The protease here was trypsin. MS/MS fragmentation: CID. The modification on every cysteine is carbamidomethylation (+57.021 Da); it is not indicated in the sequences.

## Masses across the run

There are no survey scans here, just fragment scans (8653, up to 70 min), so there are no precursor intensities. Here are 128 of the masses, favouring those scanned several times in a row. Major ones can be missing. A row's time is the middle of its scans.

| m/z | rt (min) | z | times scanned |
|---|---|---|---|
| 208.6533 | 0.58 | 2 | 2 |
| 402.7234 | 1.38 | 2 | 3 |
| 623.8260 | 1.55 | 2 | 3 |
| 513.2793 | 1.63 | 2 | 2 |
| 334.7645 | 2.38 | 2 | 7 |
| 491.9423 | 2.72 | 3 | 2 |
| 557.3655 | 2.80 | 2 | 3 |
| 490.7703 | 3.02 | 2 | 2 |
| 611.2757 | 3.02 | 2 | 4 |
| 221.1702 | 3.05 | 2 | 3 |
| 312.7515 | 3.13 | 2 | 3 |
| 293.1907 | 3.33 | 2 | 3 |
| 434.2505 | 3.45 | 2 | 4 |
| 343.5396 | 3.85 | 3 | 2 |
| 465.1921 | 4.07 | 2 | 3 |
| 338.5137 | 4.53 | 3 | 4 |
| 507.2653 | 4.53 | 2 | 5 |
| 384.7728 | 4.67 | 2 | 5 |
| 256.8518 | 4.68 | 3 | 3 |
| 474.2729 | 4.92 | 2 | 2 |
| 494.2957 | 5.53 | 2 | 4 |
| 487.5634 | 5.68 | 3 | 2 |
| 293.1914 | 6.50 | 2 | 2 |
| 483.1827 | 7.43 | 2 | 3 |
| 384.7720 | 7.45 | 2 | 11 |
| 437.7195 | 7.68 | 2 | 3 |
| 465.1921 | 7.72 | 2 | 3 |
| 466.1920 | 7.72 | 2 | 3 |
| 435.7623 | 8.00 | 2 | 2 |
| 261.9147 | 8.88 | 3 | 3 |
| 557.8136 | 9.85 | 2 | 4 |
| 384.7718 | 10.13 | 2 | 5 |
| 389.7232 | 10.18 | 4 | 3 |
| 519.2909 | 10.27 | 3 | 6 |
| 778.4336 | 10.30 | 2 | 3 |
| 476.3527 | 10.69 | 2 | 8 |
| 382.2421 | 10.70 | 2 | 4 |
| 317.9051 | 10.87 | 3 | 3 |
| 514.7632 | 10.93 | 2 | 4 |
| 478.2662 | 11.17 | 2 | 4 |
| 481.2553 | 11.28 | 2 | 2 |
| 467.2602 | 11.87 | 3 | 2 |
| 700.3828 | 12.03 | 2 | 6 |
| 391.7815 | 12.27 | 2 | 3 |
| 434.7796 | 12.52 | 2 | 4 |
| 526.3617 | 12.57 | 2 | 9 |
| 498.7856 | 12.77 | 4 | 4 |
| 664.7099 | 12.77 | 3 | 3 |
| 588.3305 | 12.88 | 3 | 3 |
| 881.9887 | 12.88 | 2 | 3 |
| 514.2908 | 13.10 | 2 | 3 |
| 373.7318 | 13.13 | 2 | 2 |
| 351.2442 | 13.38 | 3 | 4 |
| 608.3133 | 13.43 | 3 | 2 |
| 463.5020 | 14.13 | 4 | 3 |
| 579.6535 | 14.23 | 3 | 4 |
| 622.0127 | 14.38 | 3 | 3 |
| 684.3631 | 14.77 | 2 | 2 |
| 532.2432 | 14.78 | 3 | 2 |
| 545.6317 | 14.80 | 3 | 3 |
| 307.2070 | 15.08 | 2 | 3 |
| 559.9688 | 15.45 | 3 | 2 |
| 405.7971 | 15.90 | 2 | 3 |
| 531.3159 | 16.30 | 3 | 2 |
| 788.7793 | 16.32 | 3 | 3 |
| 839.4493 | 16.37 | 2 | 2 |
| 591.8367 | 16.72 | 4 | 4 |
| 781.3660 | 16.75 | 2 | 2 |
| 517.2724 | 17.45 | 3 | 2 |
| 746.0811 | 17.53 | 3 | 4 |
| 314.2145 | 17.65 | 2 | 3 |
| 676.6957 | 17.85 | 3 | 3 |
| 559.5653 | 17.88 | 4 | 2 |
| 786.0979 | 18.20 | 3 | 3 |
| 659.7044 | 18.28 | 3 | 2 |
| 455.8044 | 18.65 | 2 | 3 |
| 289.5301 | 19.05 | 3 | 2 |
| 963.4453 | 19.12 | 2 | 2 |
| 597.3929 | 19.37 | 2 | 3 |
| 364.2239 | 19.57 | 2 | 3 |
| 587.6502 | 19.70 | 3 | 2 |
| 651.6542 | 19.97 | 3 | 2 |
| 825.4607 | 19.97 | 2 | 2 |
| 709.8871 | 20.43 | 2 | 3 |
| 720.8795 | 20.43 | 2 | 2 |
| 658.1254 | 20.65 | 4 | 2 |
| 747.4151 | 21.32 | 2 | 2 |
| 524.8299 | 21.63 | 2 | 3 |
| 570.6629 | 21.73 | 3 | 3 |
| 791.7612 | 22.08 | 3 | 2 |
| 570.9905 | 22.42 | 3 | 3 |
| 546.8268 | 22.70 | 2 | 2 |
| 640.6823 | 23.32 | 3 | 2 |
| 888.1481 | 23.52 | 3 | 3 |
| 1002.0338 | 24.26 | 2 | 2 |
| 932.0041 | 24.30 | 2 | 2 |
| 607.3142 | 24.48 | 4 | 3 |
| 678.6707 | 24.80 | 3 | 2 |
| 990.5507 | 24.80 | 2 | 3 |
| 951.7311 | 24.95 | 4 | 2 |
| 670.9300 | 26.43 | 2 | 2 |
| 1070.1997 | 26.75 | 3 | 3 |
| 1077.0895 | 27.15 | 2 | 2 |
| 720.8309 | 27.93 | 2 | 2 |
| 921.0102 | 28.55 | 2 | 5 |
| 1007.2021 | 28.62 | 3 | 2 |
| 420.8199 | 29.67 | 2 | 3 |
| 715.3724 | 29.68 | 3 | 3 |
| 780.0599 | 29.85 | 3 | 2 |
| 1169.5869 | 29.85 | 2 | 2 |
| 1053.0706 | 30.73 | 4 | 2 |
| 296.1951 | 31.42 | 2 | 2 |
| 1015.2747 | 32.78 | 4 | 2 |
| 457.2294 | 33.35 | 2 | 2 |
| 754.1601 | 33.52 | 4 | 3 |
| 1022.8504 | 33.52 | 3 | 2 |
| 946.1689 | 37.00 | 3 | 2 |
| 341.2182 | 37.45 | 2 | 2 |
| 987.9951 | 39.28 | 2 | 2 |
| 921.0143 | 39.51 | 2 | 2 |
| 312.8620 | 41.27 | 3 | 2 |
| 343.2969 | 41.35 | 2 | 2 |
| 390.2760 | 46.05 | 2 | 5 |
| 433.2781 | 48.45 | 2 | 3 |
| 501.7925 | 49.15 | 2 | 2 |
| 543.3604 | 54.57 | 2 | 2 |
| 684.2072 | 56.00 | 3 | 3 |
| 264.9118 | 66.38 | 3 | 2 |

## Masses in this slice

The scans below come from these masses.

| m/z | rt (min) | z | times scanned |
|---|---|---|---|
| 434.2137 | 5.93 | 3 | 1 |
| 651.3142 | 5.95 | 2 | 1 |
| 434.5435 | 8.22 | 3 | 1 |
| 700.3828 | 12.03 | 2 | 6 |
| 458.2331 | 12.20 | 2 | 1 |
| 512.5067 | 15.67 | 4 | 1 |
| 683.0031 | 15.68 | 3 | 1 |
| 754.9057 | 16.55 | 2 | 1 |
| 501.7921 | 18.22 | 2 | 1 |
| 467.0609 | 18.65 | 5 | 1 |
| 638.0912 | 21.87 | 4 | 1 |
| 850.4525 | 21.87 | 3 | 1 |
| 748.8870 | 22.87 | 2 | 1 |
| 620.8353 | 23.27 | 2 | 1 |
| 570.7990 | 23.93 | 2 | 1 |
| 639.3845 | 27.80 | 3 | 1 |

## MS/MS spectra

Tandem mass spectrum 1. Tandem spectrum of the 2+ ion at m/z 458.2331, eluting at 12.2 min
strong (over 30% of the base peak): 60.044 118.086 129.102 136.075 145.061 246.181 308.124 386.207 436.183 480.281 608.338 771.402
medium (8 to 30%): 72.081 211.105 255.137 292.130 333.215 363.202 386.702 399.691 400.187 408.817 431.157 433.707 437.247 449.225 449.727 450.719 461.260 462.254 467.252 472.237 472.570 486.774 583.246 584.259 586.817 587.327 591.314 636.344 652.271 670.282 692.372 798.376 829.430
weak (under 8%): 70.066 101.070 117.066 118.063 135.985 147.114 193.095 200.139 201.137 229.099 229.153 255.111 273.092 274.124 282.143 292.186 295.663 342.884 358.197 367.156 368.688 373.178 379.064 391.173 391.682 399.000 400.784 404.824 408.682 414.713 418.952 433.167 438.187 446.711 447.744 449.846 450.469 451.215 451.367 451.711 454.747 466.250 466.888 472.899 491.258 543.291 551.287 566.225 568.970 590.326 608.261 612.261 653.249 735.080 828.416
Fragment matches: 118.086 y1 +V, 246.181 y2 +K, 333.215 y3 +S, 480.281 y4 +F, 608.338 y5 +Q, 771.402 y6 +Y, 386.207 y6^2+, 828.416 y7 +G, 414.713 y7^2+, 145.061 b2 +SG, 308.124 b3 +Y, 436.183 b4 +Q, 583.246 b5 +F, 670.282 b6 +S, 798.376 b7 +K, 399.691 b7^2+, 229.153 y2-NH3, 590.326 y5-H2O, 591.314 y5-NH3, 295.663 y5-H2O^2+, 566.225 b5-NH3, 652.271 b6-H2O, 653.249 b6-NH3, 391.173 b7-NH3^2+, 60.044 a1, 117.066 a2, 449.225 precursor-H2O^2+, 292.130 YQ internal, 363.202 FSK internal, 491.258 QFSK internal, 72.081 immonium V, 101.070 immonium Q, 136.075 immonium Y
Peptide candidates:
  SGYQFSKV: very strong

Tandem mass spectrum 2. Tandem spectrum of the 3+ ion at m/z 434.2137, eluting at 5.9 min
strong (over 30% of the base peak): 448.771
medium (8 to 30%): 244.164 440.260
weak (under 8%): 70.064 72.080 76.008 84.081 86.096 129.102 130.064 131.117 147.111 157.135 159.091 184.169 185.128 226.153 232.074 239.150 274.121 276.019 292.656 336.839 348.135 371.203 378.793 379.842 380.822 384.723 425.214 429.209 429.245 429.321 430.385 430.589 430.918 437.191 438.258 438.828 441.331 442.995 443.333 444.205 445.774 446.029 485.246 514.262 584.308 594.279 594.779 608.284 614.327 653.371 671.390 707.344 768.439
Fragment matches: 147.111 y1 +K, 371.203 y3 +SH, 485.246 y4 +N, 584.308 y5 +V, 292.656 y5^2+, 514.262 y10^2+, 594.279 y11^2+ +C, 274.121 b2 +LC, 129.102 y1-H2O, 72.080 immonium V, 84.081 immonium K-NH3, 86.096 immonium L/I, 594.779 y11^2+ isotope
Peptide candidates:
  LCADASVVNSHK: strong

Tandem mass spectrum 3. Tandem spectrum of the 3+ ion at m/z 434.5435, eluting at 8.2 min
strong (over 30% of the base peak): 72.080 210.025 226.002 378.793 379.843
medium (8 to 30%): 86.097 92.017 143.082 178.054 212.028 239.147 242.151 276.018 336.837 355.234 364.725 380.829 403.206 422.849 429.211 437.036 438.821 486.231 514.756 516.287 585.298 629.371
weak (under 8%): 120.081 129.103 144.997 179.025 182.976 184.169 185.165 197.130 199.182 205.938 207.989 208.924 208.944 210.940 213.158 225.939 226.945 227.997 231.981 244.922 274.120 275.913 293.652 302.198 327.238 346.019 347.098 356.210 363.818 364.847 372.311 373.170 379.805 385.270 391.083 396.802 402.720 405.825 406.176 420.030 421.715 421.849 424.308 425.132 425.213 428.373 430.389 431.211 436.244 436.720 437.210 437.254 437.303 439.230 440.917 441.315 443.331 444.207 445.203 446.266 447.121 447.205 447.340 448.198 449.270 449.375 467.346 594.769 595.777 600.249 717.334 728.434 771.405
Fragment matches: -
Peptide candidates: unassigned

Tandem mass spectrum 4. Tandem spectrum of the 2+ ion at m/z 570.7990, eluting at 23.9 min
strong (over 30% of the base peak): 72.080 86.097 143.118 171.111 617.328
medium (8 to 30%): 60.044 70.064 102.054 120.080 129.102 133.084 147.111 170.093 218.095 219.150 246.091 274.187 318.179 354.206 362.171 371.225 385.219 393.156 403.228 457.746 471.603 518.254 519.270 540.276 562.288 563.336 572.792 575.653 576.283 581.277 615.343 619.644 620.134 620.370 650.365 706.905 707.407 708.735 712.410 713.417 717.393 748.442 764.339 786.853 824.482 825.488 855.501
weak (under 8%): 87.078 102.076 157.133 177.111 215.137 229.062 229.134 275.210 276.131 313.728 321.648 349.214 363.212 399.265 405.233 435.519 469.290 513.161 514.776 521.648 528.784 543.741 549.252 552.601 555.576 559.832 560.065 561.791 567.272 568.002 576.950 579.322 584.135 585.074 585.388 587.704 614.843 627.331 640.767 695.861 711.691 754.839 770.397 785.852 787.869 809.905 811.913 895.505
Fragment matches: 147.111 y1 +K, 275.210 y2 +K, 620.370 y5 +MTI, 748.442 y6 +Q, 895.505 y7 +F, 246.091 b2 +NM, 393.156 b3 +F, 129.102 y1-H2O, 229.062 b2-NH3, 218.095 a2, 561.791 precursor-H2O^2+, 562.288 precursor-NH3^2+, 86.097 immonium L/I, 120.080 immonium F
Peptide candidates:
  NMFQMTIKK: weak

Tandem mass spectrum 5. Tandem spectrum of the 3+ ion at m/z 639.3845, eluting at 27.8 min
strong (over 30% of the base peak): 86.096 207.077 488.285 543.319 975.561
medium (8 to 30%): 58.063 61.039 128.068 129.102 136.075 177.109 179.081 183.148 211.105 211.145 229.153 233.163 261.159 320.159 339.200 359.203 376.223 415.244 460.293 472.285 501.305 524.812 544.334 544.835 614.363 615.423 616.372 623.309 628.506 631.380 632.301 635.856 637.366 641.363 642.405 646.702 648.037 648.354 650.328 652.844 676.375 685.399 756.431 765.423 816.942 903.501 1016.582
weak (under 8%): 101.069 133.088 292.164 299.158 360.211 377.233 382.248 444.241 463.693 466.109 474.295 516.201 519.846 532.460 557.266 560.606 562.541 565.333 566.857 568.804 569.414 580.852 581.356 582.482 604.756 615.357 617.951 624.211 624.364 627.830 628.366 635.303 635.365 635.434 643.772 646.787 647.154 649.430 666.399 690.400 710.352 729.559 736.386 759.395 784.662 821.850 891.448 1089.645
Fragment matches: 359.203 y3 +PSR, 472.285 y4 +L, 543.319 y5 +A, 614.363 y6 +A, 685.399 y7 +A, 756.431 y8 +A, 615.423 b5, 580.852 b10^2+, 616.372 b11^2+ +A, 86.096 immonium L/I, 581.356 b10^2+ isotope
Peptide candidates:
  ILKFLPTFSLAAAALPSR: strong

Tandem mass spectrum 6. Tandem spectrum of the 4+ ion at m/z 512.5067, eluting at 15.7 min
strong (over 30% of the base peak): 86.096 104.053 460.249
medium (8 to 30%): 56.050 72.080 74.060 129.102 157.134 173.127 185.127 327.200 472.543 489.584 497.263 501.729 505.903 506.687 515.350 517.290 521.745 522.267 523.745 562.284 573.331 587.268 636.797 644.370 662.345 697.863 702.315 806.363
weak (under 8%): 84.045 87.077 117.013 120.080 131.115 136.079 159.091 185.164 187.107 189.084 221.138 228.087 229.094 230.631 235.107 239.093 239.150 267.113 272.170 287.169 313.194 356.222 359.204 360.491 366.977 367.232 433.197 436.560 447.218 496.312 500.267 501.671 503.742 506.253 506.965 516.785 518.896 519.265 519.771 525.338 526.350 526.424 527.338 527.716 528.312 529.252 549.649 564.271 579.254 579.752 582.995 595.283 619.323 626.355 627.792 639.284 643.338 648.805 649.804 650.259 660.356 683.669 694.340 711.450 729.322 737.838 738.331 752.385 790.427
Fragment matches: 272.170 y2 +PR, 359.204 y3 +S, 460.249 y4 +T, 230.631 y4^2+, 573.331 y5 +L, 287.169 y5^2+, 644.370 y6 +A, 521.745 b10^2+, 587.268 b11^2+ +M, 636.797 b12^2+ +V, 702.315 b13^2+ +M, 737.838 b14^2+ +A, 626.355 y6-H2O, 697.863 y13-H2O^2+, 189.084 b3-NH3^2+, 433.197 b4-H2O, 627.792 b12-H2O^2+, 729.322 b14-NH3^2+, 72.080 immonium V, 74.060 immonium T, 84.045 immonium Q-NH3, 86.096 immonium L/I, 104.053 immonium M
Peptide candidates:
  QQHGPSHQAAMVMALTSPR: strong

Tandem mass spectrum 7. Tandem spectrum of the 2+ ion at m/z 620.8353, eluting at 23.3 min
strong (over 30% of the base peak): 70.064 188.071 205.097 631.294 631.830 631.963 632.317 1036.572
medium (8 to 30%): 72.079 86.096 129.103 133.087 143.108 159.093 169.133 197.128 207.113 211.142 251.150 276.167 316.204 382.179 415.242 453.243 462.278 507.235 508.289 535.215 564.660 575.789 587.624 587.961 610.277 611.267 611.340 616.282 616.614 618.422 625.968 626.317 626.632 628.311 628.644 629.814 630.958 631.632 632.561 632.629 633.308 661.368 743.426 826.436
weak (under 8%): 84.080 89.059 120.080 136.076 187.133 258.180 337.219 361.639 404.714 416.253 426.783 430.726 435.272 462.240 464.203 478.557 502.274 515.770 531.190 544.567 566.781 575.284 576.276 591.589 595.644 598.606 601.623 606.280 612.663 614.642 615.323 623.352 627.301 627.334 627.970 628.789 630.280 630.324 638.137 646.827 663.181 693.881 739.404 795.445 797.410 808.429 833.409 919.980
Fragment matches: 205.097 y1 +W, 415.242 y3 +PI, 502.274 y4 +S, 630.324 y5 +Q, 211.142 b2 +IP, 611.340 b6, 739.404 b7 +Q, 826.436 b8 +S, 1036.572 b10 +PI, 808.429 b8-H2O, 626.317 PASELQ internal, 70.064 immonium P, 86.096 immonium L/I, 159.093 immonium W
Peptide candidates:
  IPASELQSPIW: very strong

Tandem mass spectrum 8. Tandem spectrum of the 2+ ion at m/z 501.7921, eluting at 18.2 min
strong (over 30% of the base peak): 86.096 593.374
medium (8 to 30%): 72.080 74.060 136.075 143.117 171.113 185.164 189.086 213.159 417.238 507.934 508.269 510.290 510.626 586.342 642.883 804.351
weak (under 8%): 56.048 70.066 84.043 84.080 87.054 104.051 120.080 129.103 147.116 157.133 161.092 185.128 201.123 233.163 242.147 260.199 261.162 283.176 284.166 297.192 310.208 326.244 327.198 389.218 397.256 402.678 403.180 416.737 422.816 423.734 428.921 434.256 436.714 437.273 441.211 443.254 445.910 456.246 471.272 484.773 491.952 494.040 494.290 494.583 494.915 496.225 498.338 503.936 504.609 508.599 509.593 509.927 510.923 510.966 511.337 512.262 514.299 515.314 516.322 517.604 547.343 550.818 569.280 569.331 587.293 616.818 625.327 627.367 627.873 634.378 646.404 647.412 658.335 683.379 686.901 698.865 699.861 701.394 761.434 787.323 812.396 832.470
Fragment matches: 434.256 y3 +MKR, 547.343 y4 +I, 646.404 y5 +V, 761.434 y6 +D, 832.470 y7 +A, 416.737 y7^2+, 171.113 b2 +GL, 242.147 b3 +A, 456.246 b5 +DV, 569.331 b6 +I, 143.117 a2, 72.080 immonium V, 84.080 immonium K-NH3, 86.096 immonium L/I, 104.051 immonium M
Peptide candidates:
  GLADVIMKR: very weak

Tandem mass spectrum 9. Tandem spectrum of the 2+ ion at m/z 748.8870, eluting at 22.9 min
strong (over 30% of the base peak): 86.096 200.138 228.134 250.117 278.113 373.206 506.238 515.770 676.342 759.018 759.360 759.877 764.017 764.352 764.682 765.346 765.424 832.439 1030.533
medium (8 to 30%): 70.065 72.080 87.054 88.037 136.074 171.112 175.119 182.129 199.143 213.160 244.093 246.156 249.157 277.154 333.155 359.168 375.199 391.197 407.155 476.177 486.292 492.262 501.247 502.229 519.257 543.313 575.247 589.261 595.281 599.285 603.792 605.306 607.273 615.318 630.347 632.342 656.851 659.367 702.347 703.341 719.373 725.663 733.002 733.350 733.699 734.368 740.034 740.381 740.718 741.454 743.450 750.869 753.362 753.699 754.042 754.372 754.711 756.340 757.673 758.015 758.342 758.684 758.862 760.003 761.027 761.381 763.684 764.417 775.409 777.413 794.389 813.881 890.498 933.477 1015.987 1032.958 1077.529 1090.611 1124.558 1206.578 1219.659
Fragment matches: 373.206 y3 +PEK, 486.292 y4 +I, 543.313 y5 +G, 630.347 y6 +S, 777.413 y7 +F, 890.498 y8 +L, 1090.611 y10 +SI, 1219.659 y11 +E, 278.113 b2 +NY, 407.155 b3 +E, 607.273 b5 +SI, 1124.558 b10, 476.177 b4-H2O, 589.261 b5-H2O, 702.347 b6-H2O, 87.054 a1, 250.117 a2, 70.065 immonium P, 86.096 immonium L/I, 136.074 immonium Y
Peptide candidates:
  NYESILFSGIPEK: very strong

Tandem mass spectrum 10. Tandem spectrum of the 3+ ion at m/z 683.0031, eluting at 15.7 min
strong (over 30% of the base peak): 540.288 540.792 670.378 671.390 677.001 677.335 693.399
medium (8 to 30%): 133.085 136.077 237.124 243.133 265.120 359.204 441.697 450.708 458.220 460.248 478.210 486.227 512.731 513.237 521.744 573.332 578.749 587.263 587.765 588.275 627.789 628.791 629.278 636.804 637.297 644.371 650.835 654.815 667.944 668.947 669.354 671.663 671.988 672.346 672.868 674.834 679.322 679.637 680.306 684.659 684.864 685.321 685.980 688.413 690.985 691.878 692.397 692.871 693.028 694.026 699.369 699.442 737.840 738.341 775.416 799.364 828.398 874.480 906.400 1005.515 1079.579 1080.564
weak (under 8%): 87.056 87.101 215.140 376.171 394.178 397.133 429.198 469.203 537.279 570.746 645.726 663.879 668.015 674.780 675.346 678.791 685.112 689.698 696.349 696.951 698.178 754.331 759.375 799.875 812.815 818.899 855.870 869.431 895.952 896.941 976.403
The same neutral mass as scan 6, at another charge and at about the same time. The peaks in common include scan 6's b10^2+, b11^2+, b12^2+, b14^2+, y3, y4, y5 and y6.
Fragment matches: 359.204 y3 +SPR, 460.248 y4 +T, 573.332 y5 +L, 644.371 y6 +A, 775.416 y7 +M, 874.480 y8 +V, 1005.515 y9 +M, 895.952 y17^2+, 394.178 b3 +QQH, 450.708 b8^2+, 486.227 b9^2+ +A, 521.744 b10^2+ +A, 587.263 b11^2+ +M, 636.804 b12^2+ +V, 737.840 b14^2+ +MA, 818.899 y16-NH3^2+, 376.171 b3-H2O, 754.331 b7-H2O, 441.697 b8-H2O^2+, 512.731 b10-H2O^2+, 513.237 b10-NH3^2+, 578.749 b11-NH3^2+, 627.789 b12-H2O^2+, 677.001 precursor-H2O^3+, 677.335 precursor-NH3^3+, 587.765 b11^2+ isotope
Peptide candidates:
  QQHGPSHQAAMVMALTSPR: very strong

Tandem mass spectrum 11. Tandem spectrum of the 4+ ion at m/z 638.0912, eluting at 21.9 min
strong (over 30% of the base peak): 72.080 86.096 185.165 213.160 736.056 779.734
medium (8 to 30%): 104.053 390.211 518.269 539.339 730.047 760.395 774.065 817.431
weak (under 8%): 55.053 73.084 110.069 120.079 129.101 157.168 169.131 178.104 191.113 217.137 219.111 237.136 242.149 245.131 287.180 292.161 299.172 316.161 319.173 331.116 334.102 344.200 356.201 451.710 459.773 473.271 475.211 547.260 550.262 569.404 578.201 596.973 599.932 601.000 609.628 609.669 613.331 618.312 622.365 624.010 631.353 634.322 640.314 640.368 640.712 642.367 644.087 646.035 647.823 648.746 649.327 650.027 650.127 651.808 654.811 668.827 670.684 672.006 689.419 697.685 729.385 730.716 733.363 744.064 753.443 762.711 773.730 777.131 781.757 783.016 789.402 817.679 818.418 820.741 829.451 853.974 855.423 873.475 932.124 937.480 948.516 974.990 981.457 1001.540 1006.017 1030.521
Fragment matches: 319.173 y3 +GSR, 390.211 y4 +A, 518.269 y5 +Q, 631.353 y6 +I, 760.395 y7 +E, 873.475 y8 +L, 1001.540 y9 +Q, 670.684 y18^3+, 736.056 y20^3+ +PV, 779.734 y21^3+ +M, 817.431 y22^3+ +L, 213.160 b2 +VL, 344.200 b3 +M, 185.165 a2, 217.137 LM-CO internal, 237.136 VH internal, 242.149 IQ internal, 245.131 LM internal, 550.262 PVHTD internal, 72.080 immonium V, 86.096 immonium L/I, 104.053 immonium M, 73.084 immonium V isotope
Peptide candidates:
  VLMPVHTDADIDKIQLEIQAGSR: very strong

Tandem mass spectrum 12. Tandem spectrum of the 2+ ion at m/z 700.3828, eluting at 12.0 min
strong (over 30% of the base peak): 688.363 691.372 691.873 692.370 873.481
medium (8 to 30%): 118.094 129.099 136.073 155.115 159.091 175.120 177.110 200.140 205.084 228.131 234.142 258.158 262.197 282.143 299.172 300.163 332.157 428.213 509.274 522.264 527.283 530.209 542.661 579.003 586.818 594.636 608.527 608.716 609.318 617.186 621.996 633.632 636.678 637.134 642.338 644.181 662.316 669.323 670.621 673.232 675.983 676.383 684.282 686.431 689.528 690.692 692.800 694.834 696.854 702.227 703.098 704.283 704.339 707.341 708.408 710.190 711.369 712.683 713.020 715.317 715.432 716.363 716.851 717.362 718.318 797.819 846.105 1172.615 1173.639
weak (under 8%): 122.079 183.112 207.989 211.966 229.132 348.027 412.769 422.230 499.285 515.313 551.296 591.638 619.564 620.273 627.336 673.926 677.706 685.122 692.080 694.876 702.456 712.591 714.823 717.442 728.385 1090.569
Fragment matches: 873.481 y7, 551.296 y9^2+ +EV, 1172.615 y10 +A, 586.818 y10^2+, 228.131 b2 +QV, 299.172 b3 +A, 428.213 b4 +E, 527.283 b5 +V, 627.336 b11^2+, 282.143 b3-NH3, 509.274 b5-H2O, 200.140 a2, 499.285 a5, 691.372 precursor-H2O^2+, 691.873 precursor-NH3^2+, 692.370 precursor-NH3^2+ isotope
Peptide candidates:
  QVAEVPPKEFQK: strong

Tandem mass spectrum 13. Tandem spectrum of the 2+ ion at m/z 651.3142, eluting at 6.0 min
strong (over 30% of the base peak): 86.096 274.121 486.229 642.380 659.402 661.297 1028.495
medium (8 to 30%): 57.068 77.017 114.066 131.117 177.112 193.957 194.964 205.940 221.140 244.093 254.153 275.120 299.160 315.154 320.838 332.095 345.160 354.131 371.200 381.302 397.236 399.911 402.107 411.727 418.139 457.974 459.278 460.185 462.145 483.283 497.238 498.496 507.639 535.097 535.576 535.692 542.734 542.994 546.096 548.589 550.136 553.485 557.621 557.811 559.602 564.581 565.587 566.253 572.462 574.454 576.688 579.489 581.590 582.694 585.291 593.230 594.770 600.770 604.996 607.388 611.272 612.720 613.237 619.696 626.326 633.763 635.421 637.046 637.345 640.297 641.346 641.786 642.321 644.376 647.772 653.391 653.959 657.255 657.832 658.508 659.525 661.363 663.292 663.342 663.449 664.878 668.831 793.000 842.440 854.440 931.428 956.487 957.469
Against scan 2, this peptide measures about 0.99 Da heavier. The peaks in common include scan 2's b2 and y3. Shifted by that mass, divided by the ion's charge: that scan's y4 to 486.229, y5 to 585.291, y11^2+ to 594.770.
Fragment matches: 371.200 y3 +SHK, 486.229 y4 +N(+0.98), 585.291 y5 +V, 842.440 y8 +ASV, 957.469 y9 +D, 1028.495 y10 +A, 594.770 y11^2+ +C, 274.121 b2 +LC, 345.160 b3 +A, 460.185 b4 +D, 931.428 b9, 86.096 immonium L/I
Peptide candidates:
  LCADASVVN(+0.98)SHK: strong

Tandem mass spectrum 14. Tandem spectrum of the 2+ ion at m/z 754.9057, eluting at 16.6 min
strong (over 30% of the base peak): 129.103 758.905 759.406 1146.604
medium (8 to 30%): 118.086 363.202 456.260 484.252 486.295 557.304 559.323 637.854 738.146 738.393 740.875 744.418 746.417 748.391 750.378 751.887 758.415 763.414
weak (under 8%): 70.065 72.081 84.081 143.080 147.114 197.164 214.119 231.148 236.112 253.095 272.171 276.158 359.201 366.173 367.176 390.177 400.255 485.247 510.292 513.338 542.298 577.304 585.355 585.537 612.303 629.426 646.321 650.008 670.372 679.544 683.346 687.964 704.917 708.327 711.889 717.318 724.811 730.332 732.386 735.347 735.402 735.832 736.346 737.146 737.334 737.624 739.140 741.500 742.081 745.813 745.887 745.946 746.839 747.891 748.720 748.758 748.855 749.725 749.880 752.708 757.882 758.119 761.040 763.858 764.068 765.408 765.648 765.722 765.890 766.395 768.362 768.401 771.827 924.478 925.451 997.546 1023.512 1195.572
Fragment matches: 147.114 y1 +K, 276.158 y2 +E, 486.295 y4 +PI, 585.355 y5 +V, 1146.604 y10, 637.854 y11^2+ +K, 363.202 b3 +SFK, 559.323 b5 +PV, 1023.512 b9, 129.103 y1-H2O, 542.298 b5-NH3, 745.887 precursor-H2O^2+, 70.065 immonium P, 72.081 immonium V, 84.081 immonium K-NH3
Peptide candidates:
  SFKPVYSDVPIEK: moderate

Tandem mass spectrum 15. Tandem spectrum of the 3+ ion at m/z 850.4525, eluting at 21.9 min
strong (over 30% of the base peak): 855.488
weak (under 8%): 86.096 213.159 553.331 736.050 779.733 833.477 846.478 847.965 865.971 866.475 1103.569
Same neutral mass as scan 11, at another charge and at about the same time. The peaks in common include scan 11's b2, y20^3+ and y21^3+.
Fragment matches: 1103.569 y20^2+, 736.050 y20^3+, 779.733 y21^3+ +M, 213.159 b2 +VL, 86.096 immonium L/I
Peptide candidates:
  VLMPVHTDADIDKIQLEIQAGSR: weak

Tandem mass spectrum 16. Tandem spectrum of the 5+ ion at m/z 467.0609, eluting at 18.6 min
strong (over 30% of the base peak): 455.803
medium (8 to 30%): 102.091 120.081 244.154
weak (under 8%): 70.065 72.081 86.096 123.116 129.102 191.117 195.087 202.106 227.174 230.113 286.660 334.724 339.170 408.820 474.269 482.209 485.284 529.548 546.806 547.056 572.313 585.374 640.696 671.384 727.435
Fragment matches: 572.313 y5, 286.660 y5^2+, 671.384 y6 +V, 191.117 a2, 70.065 immonium P, 72.081 immonium V, 86.096 immonium L/I, 120.081 immonium F
Peptide candidates:
  FAGHPAAQVKLEWPKVPSNVR: weak

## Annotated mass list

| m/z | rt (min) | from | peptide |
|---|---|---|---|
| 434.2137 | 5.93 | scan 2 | LCADASVVNSHK |
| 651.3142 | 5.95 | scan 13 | LCADASVVN(+0.98)SHK |
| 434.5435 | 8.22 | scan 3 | unassigned |
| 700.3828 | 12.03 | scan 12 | QVAEVPPKEFQK |
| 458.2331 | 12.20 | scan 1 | SGYQFSKV |
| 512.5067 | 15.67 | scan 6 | QQHGPSHQAAMVMALTSPR |
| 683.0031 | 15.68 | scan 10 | QQHGPSHQAAMVMALTSPR |
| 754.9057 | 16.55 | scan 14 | SFKPVYSDVPIEK (uncertain) |
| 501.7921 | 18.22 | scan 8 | GLADVIMKR (only a guess) |
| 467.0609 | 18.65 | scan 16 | FAGHPAAQVKLEWPKVPSNVR (uncertain) |
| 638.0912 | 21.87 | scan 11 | VLMPVHTDADIDKIQLEIQAGSR |
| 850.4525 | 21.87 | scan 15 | VLMPVHTDADIDKIQLEIQAGSR (uncertain) |
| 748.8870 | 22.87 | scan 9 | NYESILFSGIPEK |
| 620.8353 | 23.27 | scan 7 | IPASELQSPIW |
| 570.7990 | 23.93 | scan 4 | NMFQMTIKK (uncertain) |
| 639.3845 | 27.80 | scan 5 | ILKFLPTFSLAAAALPSR |